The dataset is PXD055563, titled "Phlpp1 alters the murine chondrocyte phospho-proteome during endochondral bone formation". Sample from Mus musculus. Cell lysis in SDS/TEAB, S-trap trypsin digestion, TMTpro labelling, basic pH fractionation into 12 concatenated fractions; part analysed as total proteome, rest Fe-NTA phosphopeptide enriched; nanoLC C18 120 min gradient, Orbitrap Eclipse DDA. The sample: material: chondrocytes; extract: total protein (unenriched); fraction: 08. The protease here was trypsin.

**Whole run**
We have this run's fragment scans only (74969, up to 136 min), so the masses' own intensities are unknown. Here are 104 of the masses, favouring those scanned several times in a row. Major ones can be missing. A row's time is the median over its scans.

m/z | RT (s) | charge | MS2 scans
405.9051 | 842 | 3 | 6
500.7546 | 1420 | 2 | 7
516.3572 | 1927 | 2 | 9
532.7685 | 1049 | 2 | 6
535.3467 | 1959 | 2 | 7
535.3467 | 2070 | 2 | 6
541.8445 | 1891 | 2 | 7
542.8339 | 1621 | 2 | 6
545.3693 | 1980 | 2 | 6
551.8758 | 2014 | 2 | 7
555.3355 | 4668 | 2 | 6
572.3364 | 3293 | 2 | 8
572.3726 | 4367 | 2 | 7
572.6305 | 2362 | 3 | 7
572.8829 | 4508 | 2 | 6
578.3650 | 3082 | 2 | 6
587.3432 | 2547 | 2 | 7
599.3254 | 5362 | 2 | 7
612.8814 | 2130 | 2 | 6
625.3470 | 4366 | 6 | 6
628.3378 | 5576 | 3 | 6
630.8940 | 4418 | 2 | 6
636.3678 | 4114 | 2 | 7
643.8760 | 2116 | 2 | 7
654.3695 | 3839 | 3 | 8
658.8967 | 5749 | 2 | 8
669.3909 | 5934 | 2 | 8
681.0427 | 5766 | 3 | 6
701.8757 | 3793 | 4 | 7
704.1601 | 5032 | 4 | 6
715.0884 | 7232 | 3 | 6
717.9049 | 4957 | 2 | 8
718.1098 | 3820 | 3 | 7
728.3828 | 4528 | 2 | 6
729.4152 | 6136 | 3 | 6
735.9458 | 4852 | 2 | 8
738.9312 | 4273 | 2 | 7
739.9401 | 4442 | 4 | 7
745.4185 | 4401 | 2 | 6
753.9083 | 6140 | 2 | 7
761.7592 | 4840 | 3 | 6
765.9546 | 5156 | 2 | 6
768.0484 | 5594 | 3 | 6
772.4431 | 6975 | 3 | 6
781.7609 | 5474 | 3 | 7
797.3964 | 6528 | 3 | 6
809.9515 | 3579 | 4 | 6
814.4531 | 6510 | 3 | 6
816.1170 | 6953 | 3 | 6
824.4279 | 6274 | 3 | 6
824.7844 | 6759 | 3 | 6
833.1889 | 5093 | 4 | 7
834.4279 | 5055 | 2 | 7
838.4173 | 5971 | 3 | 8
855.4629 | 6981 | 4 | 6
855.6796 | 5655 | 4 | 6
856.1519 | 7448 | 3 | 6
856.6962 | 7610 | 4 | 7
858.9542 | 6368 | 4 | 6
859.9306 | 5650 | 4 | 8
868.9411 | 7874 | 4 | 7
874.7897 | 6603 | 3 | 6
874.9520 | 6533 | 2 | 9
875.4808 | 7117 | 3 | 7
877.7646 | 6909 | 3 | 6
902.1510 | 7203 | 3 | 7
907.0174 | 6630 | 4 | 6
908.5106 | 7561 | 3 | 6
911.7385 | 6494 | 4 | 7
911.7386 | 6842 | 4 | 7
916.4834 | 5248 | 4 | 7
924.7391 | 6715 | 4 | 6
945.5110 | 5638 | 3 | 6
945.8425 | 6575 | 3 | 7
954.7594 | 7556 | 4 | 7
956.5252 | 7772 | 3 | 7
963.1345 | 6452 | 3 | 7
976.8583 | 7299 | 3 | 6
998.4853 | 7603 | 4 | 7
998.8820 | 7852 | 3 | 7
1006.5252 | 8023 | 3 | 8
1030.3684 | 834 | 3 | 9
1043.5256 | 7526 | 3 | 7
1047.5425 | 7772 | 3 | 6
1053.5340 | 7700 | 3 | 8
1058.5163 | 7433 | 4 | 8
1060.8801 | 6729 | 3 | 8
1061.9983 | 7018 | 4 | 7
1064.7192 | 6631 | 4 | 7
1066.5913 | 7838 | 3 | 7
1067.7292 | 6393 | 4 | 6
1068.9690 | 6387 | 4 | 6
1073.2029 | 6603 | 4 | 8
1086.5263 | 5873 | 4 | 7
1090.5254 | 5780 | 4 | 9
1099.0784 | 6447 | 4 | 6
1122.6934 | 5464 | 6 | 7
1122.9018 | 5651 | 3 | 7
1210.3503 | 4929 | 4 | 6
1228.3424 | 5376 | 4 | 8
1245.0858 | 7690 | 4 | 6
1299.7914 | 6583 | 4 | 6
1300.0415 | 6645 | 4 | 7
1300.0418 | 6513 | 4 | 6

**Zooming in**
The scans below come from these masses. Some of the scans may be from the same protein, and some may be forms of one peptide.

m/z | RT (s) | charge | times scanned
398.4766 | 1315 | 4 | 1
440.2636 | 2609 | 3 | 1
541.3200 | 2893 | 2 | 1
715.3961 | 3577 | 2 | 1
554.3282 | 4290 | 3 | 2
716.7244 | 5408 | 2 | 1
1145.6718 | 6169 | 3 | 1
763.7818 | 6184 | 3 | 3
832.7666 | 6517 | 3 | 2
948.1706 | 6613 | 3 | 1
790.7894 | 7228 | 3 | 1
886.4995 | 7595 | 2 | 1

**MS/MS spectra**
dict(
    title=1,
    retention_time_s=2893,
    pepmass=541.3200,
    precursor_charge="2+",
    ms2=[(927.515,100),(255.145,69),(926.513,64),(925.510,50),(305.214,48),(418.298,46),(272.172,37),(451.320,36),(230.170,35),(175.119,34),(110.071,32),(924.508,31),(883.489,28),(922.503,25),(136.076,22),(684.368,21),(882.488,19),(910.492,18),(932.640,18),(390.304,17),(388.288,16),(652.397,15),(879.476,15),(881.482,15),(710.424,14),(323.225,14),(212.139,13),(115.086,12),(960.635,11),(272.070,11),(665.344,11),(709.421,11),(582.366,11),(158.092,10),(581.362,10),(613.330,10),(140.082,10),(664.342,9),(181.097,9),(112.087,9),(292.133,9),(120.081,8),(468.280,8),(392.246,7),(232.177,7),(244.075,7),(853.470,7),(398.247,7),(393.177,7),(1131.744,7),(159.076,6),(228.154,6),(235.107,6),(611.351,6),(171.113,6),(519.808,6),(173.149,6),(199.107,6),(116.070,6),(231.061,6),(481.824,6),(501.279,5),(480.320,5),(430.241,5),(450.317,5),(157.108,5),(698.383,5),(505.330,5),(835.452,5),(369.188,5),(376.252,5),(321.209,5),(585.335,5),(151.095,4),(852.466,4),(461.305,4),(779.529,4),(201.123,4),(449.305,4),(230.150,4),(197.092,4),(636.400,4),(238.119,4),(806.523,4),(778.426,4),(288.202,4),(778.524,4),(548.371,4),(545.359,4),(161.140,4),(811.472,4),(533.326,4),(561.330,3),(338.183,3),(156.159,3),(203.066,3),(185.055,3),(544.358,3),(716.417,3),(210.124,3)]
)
Matched peaks: 175.119 [y1]; 272.172 [y2]; 430.241 [y4]; 501.279 [y5]; 664.342 [y6]; 418.298 [b1]; 581.362 [b2]; 652.397 [b3]; 709.421 [b4]; 157.108 [y1-18]; 158.092 [y1-17]; 255.145 [y2-17]; 390.304 [a1]; 393.177 [internal YAGT]; 112.087 [immonium R-17]; 136.076 [immonium Y]; 305.214 [tag ion]
Top candidate: (+304.21)-IYAGTPR - very high, 99%

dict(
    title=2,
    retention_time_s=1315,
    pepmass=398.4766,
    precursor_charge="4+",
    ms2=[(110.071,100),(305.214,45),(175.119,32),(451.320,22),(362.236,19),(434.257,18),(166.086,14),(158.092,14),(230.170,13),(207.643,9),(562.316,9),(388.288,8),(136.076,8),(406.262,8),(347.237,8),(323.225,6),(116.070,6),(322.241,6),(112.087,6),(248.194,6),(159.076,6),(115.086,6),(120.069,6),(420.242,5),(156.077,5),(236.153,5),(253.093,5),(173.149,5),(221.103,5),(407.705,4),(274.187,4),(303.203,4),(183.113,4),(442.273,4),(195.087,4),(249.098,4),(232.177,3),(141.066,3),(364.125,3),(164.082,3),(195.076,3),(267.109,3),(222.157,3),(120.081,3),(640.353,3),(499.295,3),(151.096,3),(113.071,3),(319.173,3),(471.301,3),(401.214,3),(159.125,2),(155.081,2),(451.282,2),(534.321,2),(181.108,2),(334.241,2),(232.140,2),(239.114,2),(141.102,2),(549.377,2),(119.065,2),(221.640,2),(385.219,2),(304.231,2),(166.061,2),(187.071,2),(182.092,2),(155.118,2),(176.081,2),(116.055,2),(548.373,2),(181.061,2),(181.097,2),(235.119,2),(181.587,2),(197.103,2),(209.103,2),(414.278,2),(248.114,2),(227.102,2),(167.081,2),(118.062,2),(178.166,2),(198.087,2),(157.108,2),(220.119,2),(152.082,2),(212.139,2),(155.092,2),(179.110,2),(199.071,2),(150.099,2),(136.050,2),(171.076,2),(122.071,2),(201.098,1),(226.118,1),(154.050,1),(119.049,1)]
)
Matched peaks: no assignments
Top candidate: unknown

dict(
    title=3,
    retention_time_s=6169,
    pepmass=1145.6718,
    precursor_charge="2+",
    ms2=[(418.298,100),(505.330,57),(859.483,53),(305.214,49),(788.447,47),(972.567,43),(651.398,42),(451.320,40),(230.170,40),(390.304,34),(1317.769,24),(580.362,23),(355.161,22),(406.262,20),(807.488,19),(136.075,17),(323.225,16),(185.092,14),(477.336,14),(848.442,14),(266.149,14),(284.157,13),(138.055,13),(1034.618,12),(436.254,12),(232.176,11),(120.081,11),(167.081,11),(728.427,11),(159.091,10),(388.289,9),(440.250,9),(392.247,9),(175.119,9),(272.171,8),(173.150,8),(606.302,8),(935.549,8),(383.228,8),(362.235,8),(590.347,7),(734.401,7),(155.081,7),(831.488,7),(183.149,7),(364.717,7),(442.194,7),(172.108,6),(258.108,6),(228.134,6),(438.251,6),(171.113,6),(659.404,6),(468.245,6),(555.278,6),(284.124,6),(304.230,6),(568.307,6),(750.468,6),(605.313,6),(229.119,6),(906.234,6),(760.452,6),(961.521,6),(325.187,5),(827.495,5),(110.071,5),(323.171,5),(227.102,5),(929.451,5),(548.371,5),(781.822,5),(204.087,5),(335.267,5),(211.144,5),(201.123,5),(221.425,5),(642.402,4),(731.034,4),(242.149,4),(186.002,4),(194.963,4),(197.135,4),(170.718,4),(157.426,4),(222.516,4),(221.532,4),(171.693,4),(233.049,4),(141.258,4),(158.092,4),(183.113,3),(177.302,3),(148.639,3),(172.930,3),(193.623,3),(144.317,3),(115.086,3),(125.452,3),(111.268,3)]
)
Matched peaks: 451.320 [y1]; 580.362 [y2]; 651.398 [y3]; 750.468 [y4]; 807.488 [y5]; 935.549 [y6]; 1034.618 [y7]; 1317.769 [y10]; 418.298 [b1]; 505.330 [b2]; 659.404 [b4]; 788.447 [b5]; 859.483 [b6]; 972.567 [b7]; 390.304 [a1]; 477.336 [a2]; 760.452 [a5]; 831.488 [a6]; 155.081 [internal PG]; 167.081 [internal SP-18]; 171.113 [internal VA]; 183.149 [internal LP-28]; 185.092 [internal SP]; 211.144 [internal LP]; 228.134 [internal VQ]; 258.108 [internal GEA]; 284.124 [internal PGE]; 355.161 [internal PGEA]; 383.228 [internal PSVV]; 468.245 [internal PGEAL]; 568.307 [internal PSVVQG]; 305.214 [tag ion]
Top candidate: (+304.21)-LSPGEALPSVVQGVAEK(+304.21) at M+1 - very high, 99%

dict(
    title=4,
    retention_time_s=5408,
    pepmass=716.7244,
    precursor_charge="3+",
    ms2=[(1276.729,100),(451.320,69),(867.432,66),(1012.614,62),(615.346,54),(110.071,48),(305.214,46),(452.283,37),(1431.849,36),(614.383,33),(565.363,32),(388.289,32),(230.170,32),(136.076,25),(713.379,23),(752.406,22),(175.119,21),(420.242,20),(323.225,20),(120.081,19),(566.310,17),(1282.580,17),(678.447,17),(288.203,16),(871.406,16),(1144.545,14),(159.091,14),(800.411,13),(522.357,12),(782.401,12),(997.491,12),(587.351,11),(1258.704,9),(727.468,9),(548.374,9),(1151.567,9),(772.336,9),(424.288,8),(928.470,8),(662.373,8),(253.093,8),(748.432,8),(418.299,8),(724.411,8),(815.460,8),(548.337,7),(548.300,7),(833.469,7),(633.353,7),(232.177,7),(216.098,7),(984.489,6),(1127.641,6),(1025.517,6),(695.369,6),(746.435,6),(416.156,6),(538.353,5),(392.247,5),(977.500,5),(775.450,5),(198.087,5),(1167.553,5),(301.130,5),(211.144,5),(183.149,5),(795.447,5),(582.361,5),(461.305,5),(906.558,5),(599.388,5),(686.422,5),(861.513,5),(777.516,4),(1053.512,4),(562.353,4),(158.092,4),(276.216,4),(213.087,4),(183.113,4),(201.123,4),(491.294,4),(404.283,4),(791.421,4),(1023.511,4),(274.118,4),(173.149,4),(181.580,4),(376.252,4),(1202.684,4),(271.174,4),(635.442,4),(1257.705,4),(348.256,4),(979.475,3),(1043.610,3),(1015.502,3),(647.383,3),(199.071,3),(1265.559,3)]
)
Matched peaks: 451.320 [y1]; 614.383 [y2]; 727.468 [y3]; 791.421 [y10^2]; 392.247 [b1]; 566.310 [b3]; 713.379 [b4]; 800.411 [b5]; 928.470 [b6]; 1015.502 [b7]; 1144.545 [b8]; 548.300 [b3-18]; 695.369 [b4-18]; 782.401 [b5-18]; 997.491 [b7-18]; 120.081 [immonium F]; 136.076 [immonium Y]; 305.214 [tag ion]
Top candidate: (+304.21)-SSSFSQSEYLIYK(+304.21) at M+1 - very high, 99%

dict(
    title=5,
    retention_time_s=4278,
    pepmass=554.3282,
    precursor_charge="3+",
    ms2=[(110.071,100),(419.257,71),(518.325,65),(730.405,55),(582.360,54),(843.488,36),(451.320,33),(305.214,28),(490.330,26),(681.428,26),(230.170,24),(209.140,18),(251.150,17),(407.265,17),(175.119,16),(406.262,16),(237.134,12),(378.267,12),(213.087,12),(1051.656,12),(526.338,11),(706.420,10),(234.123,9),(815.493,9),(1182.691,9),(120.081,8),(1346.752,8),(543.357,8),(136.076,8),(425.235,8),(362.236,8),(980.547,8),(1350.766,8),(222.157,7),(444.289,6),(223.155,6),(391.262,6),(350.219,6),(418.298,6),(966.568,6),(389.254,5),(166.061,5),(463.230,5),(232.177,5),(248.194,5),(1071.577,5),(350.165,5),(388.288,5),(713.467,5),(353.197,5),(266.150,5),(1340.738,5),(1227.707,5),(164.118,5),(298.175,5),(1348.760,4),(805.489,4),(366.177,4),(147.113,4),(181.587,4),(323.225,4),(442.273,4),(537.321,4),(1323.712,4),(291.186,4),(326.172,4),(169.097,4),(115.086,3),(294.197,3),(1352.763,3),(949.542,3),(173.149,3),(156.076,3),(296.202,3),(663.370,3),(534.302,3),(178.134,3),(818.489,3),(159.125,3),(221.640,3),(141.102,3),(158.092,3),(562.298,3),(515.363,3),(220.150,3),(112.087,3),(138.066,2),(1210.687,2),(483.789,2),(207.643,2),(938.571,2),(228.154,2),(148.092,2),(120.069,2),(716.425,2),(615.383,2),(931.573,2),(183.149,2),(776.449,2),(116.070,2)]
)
Matched peaks: 451.320 [y1]; 582.360 [y2]; 681.428 [y3]; 818.489 [y4]; 931.573 [y5]; 419.257 [b1]; 518.325 [b2]; 615.383 [b3]; 730.405 [b4]; 843.488 [b5]; 980.547 [b6]; 391.262 [a1]; 490.330 [a2]; 815.493 [a5]; 209.140 [internal HV-28]; 213.087 [internal PN(+0.98)]; 223.155 [internal LH-28]; 237.134 [internal HV]; 251.150 [internal LH]; 326.172 [internal PN(+0.98)L]; 350.219 [internal LHV]; 366.177 [internal N(+0.98)LH]; 463.230 [internal PN(+0.98)LH]; 562.298 [internal PN(+0.98)LHV]; 110.071 [immonium H]; 305.214 [tag ion]
Top candidate: (+304.21)-NVPN(+0.98)LHVMK(+304.21) - very high, 99%

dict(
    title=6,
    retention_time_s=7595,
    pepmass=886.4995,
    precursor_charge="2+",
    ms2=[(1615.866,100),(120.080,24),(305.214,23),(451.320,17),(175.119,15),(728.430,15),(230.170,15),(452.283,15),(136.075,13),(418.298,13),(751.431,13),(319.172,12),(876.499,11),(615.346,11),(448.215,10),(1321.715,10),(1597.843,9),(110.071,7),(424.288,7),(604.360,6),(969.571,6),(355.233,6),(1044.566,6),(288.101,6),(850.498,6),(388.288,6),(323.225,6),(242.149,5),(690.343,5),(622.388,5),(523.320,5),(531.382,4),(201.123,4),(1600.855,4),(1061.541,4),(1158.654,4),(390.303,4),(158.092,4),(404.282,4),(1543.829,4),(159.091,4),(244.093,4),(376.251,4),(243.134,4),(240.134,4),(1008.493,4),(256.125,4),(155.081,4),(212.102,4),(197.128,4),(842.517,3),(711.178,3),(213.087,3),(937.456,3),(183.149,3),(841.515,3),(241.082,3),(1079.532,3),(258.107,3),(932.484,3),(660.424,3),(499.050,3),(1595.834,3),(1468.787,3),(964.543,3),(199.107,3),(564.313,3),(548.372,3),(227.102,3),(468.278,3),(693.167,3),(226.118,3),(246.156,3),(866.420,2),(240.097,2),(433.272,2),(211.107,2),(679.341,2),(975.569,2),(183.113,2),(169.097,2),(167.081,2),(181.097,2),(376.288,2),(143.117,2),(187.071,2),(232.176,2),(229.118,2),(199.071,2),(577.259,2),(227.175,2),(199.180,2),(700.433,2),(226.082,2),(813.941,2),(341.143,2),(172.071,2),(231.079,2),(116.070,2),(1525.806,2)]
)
Matched peaks: 175.119 [y1]; 319.172 [y3]; 448.215 [y4]; 577.259 [y5]; 690.343 [y6]; 1044.566 [y9]; 452.283 [b1]; 615.346 [b2]; 728.430 [b3]; 841.515 [b4]; 969.571 [b5]; 158.092 [y1-17]; 424.288 [a1]; 700.433 [a3]; 355.233 [internal IIQ]; 120.080 [immonium F]; 136.075 [immonium Y]; 305.214 [tag ion]; 842.517 [b4 13C]
Top candidate: (+304.21)-FYIIQLLEEGSR - very high, 99%

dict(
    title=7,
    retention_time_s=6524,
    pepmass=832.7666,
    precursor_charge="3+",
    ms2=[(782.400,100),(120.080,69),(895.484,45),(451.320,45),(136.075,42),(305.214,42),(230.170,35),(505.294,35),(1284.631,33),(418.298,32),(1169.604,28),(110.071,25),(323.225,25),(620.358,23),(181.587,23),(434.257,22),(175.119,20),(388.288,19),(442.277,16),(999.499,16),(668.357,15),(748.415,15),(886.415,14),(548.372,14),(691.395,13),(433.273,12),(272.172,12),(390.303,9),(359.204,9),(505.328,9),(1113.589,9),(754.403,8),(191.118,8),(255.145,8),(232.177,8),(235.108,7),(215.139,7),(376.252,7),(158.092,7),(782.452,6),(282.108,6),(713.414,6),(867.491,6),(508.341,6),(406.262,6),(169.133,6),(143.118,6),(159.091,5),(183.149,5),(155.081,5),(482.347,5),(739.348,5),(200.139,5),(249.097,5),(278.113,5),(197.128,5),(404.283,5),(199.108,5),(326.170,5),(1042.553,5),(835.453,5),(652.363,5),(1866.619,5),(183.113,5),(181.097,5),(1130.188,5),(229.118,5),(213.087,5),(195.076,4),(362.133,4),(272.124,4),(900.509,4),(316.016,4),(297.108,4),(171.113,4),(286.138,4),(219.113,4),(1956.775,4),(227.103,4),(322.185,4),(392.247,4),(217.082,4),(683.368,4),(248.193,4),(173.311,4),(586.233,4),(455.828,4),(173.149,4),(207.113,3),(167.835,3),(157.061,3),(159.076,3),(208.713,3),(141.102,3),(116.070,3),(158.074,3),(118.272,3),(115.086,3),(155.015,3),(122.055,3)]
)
Matched peaks: 175.119 [y1]; 272.172 [y2]; 359.204 [y3]; 739.348 [y6]; 886.415 [y7]; 999.499 [y8]; 1169.604 [y10]; 1284.631 [y11]; 434.257 [b1]; 505.294 [b2]; 668.357 [b3]; 782.400 [b4]; 895.484 [b5]; 1042.553 [b6]; 1113.589 [b7]; 158.092 [y1-17]; 255.145 [y2-17]; 406.262 [a1]; 754.403 [a4]; 867.491 [a5]; 143.118 [internal AV-28]; 171.113 [internal AV]; 191.118 [internal FA-28]; 207.113 [internal AY-28]; 217.082 [internal ES]; 219.113 [internal FA]; 235.108 [internal AY]; 272.124 [internal VN(+0.98)G]; 278.113 [internal YN]; 286.138 [internal AVN(+0.98)]; 110.071 [immonium H]; 120.080 [immonium F]; 136.075 [immonium Y]; 305.214 [tag ion]
Top candidate: (+304.21)-EAYNLFAVN(+0.98)GILFNHESPR - high, 90%

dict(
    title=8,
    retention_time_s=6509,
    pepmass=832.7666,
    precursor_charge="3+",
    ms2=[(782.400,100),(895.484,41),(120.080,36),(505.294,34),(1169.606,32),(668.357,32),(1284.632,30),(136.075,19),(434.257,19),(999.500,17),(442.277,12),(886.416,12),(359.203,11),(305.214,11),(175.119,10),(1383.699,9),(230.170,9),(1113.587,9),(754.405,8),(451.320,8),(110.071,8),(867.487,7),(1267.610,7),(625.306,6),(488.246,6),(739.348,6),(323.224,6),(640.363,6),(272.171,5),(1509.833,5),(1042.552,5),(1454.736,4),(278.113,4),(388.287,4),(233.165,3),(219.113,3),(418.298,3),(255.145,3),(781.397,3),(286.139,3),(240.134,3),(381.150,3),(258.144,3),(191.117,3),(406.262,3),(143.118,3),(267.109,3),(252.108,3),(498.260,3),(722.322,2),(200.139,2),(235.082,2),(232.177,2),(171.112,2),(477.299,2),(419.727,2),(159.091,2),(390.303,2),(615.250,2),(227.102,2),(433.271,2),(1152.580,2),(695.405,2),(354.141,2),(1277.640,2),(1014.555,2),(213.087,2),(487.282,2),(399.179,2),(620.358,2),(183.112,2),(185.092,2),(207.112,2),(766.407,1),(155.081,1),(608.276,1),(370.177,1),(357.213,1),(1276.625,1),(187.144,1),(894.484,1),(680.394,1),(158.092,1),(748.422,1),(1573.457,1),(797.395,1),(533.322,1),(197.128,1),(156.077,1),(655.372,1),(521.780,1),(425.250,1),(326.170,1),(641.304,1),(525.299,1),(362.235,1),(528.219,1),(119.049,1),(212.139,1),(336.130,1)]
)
The same precursor as scan 7 and at about the same time. Recurring here: that scan's y1, y2, y3, y6, y7, y8, y10 and y11.
Matched peaks: 175.119 [y1]; 272.171 [y2]; 359.203 [y3]; 488.246 [y4]; 625.306 [y5]; 739.348 [y6]; 370.177 [y6^2]; 886.416 [y7]; 999.500 [y8]; 1169.606 [y10]; 1284.632 [y11]; 1383.699 [y12]; 1454.736 [y13]; 434.257 [b1]; 505.294 [b2]; 668.357 [b3]; 782.400 [b4]; 895.484 [b5]; 1042.552 [b6]; 1113.587 [b7]; 158.092 [y1-17]; 255.145 [y2-17]; 608.276 [y5-17]; 722.322 [y6-17]; 1152.580 [y10-17]; 1267.610 [y11-17]; 487.282 [b2-18]; 406.262 [a1]; 477.299 [a2]; 640.363 [a3]; 754.405 [a4]; 867.487 [a5]; 1014.555 [a6]; 143.118 [internal AV-28]; 171.112 [internal AV]; 185.092 [internal SP]; 191.117 [internal FA-28]; 219.113 [internal FA]; 252.108 [internal NH]; 267.109 [internal HE]; 278.113 [internal YN]; 286.139 [internal AVN(+0.98)]; 336.130 [internal HES-18]; 354.141 [internal HES]; 381.150 [internal NHE]; 399.179 [internal FNH]; 528.219 [internal FNHE]; 110.071 [immonium H]; 120.080 [immonium F]; 136.075 [immonium Y]; 305.214 [tag ion]
Top candidate: (+304.21)-EAYNLFAVN(+0.98)GILFNHESPR - very high, 99%

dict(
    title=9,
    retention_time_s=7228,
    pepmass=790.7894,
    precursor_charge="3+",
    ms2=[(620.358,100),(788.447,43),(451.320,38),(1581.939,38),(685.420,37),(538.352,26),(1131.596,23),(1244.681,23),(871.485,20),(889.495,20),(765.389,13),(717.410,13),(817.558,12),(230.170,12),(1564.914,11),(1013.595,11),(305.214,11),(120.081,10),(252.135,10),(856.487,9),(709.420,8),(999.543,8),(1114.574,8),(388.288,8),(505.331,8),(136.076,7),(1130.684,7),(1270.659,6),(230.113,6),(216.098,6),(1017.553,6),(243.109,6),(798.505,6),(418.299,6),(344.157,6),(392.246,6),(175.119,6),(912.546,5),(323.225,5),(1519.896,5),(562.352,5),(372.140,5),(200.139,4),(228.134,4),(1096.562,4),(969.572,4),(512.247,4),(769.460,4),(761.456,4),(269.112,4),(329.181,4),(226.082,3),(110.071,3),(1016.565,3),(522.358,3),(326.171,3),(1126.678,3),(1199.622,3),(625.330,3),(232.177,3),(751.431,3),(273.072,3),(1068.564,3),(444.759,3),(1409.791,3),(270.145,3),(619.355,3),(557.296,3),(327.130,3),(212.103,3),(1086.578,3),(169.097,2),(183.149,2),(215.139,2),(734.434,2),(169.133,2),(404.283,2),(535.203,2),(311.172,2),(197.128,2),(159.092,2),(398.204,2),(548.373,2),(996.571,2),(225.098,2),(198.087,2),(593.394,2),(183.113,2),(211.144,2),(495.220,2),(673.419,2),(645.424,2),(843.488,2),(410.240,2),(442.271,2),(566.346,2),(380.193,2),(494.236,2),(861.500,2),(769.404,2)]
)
Matched peaks: 451.320 [y1]; 538.352 [y2]; 685.420 [y3]; 798.505 [y4]; 912.546 [y5]; 1013.595 [y6]; 1126.678 [y7]; 392.246 [b1]; 505.331 [b2]; 620.358 [b3]; 717.410 [b4]; 788.447 [b5]; 889.495 [b6]; 1017.553 [b7]; 1131.596 [b8]; 1244.681 [b9]; 996.571 [y6-17]; 1564.914 [y11-18]; 871.485 [b6-18]; 999.543 [b7-18]; 1114.574 [b8-17]; 861.500 [a6]; 169.097 [internal PA]; 197.128 [internal IT-18]; 198.087 [internal TN-18]; 200.139 [internal NL-28]; 212.103 [internal TQ-18]; 215.139 [internal IT]; 216.098 [internal TN]; 228.134 [internal NL]; 230.113 [internal TQ]; 243.109 [internal QN]; 252.135 [internal PAT-18]; 270.145 [internal PAT]; 311.172 [internal ITN-18]; 326.171 [internal LDP]; 329.181 [internal ITN]; 344.157 [internal TQN]; 398.204 [internal PATQ]; 512.247 [internal PATQN]; 625.330 [internal PATQNL]; 120.081 [immonium F]; 305.214 [tag ion]
Top candidate: (+304.21)-SLDPATQNLITNIFSK(+304.21) - very high, 99%

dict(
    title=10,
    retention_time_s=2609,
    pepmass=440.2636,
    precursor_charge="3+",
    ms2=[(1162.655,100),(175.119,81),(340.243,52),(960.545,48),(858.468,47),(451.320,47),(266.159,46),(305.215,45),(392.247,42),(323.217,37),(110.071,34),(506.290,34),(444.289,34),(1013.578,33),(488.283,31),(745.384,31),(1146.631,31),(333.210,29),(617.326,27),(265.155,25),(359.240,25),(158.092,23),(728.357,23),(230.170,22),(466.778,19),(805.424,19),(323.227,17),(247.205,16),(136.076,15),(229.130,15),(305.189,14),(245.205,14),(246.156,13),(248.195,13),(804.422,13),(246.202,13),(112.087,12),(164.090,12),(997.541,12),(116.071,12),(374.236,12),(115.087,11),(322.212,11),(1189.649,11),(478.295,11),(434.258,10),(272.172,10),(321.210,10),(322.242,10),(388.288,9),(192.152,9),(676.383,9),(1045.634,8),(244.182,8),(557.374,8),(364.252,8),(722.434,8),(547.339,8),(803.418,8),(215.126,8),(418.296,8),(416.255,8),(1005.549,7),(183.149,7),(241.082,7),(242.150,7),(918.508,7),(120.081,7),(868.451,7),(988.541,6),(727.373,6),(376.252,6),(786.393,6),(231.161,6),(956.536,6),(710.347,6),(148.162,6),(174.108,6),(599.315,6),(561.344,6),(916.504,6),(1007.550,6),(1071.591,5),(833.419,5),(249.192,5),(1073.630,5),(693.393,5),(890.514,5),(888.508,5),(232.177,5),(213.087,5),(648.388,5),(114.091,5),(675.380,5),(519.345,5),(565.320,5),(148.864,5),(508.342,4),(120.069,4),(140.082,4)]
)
Matched peaks: 175.119 [y1]; 246.156 [y2]; 359.240 [y3]; 488.283 [y4]; 617.326 [y5]; 745.384 [y6]; 858.468 [y7]; 231.161 [b1^2]; 416.255 [b4^2]; 960.545 [b5]; 1073.630 [b6]; 158.092 [y1-17]; 229.130 [y2-17]; 599.315 [y5-18]; 727.373 [y6-18]; 728.357 [y6-17]; 557.374 [b2-17]; 1045.634 [a6]; 434.258 [parent-18^3]; 112.087 [immonium R-17]; 305.215 [tag ion]
Top candidate: (+304.21)-RIQEELAR - very high, 99%

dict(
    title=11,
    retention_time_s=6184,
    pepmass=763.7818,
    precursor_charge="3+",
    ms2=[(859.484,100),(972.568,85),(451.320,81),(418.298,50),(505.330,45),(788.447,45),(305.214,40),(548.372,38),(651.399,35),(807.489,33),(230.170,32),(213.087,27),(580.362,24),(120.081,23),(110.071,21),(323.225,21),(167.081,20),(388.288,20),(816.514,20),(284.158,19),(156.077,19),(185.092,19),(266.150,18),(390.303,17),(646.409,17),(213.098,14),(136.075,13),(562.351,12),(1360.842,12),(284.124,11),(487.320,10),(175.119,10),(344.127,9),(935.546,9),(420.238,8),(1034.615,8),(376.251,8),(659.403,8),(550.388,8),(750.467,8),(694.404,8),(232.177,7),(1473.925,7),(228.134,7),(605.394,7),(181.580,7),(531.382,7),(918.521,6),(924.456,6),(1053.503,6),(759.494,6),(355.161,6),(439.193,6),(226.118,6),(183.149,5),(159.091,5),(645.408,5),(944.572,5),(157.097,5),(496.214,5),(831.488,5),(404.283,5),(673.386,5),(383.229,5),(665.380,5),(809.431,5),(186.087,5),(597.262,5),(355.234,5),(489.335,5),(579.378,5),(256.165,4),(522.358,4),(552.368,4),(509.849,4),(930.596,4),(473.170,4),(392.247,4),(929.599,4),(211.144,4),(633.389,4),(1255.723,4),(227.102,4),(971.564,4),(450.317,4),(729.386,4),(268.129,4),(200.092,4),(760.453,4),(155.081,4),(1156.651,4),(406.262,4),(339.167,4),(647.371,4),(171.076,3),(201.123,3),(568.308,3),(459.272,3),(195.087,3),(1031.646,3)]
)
Matched peaks: 451.320 [y1]; 580.362 [y2]; 651.399 [y3]; 750.467 [y4]; 807.489 [y5]; 935.546 [y6]; 1034.615 [y7]; 418.298 [b1]; 505.330 [b2]; 659.403 [b4]; 788.447 [b5]; 859.484 [b6]; 972.568 [b7]; 1156.651 [b9]; 1255.723 [b10]; 562.351 [y2-18]; 633.389 [y3-18]; 918.521 [y6-17]; 459.272 [y6-18^2]; 487.320 [b2-18]; 390.303 [a1]; 760.453 [a5]; 831.488 [a6]; 944.572 [a7]; 155.081 [internal PG]; 157.097 [internal GV]; 167.081 [internal SP-18]; 183.149 [internal LP-28]; 185.092 [internal SP]; 186.087 [internal QG]; 211.144 [internal LP]; 228.134 [internal VQ]; 266.150 [internal PSV-18]; 284.124 [internal PGE]; 284.158 [internal PSV]; 355.161 [internal PGEA]; 383.229 [internal PSVV]; 568.308 [internal PSVVQG]; 305.214 [tag ion]
Top candidate: (+304.21)-LSPGEALPSVVQGVAEK(+304.21) - very high, 99%

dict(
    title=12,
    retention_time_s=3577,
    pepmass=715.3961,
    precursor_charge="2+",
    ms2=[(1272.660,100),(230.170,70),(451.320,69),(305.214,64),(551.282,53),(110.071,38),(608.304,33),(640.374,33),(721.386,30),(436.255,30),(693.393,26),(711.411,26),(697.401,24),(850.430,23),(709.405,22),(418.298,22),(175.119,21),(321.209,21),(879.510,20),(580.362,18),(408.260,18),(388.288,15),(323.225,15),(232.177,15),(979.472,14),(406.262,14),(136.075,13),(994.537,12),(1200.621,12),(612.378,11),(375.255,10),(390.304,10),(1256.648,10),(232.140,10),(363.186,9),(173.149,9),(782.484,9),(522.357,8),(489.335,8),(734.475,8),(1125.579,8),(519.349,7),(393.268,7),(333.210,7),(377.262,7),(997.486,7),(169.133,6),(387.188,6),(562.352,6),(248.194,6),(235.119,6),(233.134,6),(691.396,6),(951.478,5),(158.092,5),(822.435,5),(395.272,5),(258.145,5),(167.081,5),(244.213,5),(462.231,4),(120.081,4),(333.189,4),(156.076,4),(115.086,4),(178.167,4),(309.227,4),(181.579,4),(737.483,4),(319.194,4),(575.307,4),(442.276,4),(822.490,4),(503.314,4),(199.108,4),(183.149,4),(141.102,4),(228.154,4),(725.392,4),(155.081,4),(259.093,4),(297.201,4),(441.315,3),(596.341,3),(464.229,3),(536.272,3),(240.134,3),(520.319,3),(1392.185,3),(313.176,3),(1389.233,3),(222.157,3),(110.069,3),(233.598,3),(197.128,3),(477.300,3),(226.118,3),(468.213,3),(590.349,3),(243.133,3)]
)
Matched peaks: 451.320 [y1]; 580.362 [y2]; 709.405 [y3]; 822.490 [y4]; 879.510 [y5]; 994.537 [y6]; 436.255 [b1]; 551.282 [b2]; 608.304 [b3]; 721.386 [b4]; 850.430 [b5]; 979.472 [b6]; 562.352 [y2-18]; 691.396 [y3-18]; 408.260 [a1]; 693.393 [a4]; 822.435 [a5]; 951.478 [a6]; 305.214 [tag ion]
Top candidate: (+304.21)-MDGIEEK(+304.21) - very high, 99%

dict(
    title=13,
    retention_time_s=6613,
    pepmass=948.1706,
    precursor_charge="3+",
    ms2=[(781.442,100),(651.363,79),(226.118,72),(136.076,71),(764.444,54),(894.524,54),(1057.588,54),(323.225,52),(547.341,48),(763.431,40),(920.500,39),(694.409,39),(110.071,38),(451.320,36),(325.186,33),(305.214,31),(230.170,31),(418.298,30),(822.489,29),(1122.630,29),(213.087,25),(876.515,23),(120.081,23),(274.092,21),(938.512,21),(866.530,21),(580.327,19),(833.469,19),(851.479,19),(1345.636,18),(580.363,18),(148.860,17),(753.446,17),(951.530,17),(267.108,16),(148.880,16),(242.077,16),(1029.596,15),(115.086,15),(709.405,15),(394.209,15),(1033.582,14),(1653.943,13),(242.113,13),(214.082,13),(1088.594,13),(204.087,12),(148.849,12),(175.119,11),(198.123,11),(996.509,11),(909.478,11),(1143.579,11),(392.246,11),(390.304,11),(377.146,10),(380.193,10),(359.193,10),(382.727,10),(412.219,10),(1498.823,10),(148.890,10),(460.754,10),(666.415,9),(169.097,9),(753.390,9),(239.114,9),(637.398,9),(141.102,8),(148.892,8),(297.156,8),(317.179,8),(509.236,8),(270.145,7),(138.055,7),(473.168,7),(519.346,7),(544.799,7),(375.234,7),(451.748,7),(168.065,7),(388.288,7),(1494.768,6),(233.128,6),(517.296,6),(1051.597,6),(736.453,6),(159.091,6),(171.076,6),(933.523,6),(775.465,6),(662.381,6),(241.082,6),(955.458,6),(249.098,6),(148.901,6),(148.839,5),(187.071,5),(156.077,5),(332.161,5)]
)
Matched peaks: 451.320 [y1]; 580.363 [y2]; 709.405 [y3]; 822.489 [y4]; 951.530 [y5]; 1088.594 [y6]; 544.799 [y6^2]; 996.509 [y15^2]; 392.246 [b1]; 580.327 [b3]; 651.363 [b4]; 764.444 [b5]; 851.479 [b6]; 938.512 [b7]; 1051.597 [b8]; 1122.630 [b9]; 1494.768 [b13]; 933.523 [y5-18]; 833.469 [b6-18]; 920.500 [b7-18]; 1033.582 [b8-18]; 736.453 [a5]; 359.193 [internal AISS]; 380.193 [internal LHE]; 509.236 [internal HELE]; 110.071 [immonium H]; 120.081 [immonium F]; 305.214 [tag ion]
Top candidate: (+304.21)-SSTAISSIAADGEFLHELEEK(+304.21) - very high, 99%

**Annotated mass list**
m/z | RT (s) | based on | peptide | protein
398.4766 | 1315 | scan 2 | no label | -
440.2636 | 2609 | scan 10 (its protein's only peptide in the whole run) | (+304.21)-RIQEELAR | Trim32 (rests on one peptide)
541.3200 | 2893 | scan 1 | (+304.21)-IYAGTPR | Nup155
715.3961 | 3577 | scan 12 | (+304.21)-MDGIEEK(+304.21) | Fadd
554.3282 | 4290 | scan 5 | (+304.21)-NVPN(+0.98)LHVMK(+304.21) | Rps10
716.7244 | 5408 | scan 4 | (+304.21)-SSSFSQSEYLIYK(+304.21) at M+1 | Parp3
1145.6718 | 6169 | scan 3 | (+304.21)-LSPGEALPSVVQGVAEK(+304.21) at M+1 | Tns2
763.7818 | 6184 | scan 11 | (+304.21)-LSPGEALPSVVQGVAEK(+304.21) | Tns2
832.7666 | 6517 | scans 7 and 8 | (+304.21)-EAYNLFAVN(+0.98)GILFNHESPR | Gmds
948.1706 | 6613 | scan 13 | (+304.21)-SSTAISSIAADGEFLHELEEK(+304.21) | Nup155
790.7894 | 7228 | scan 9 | (+304.21)-SLDPATQNLITNIFSK(+304.21) | Parp3
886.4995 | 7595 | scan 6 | (+304.21)-FYIIQLLEEGSR | Parp3

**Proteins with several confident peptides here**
- Scans 1 and 13: 2 peptides of Nuclear pore complex protein Nup155 (Nup155, Q99P88). These scans cover residues 1127-1147 and 1254-1260 of its 1391 residues.
- Scans 4, 6 and 9: 3 peptides of Protein mono-ADP-ribosyltransferase PARP3 (Parp3, Q3ULW8). These scans cover residues 80-91, 183-198 and 507-519 of its 533 residues.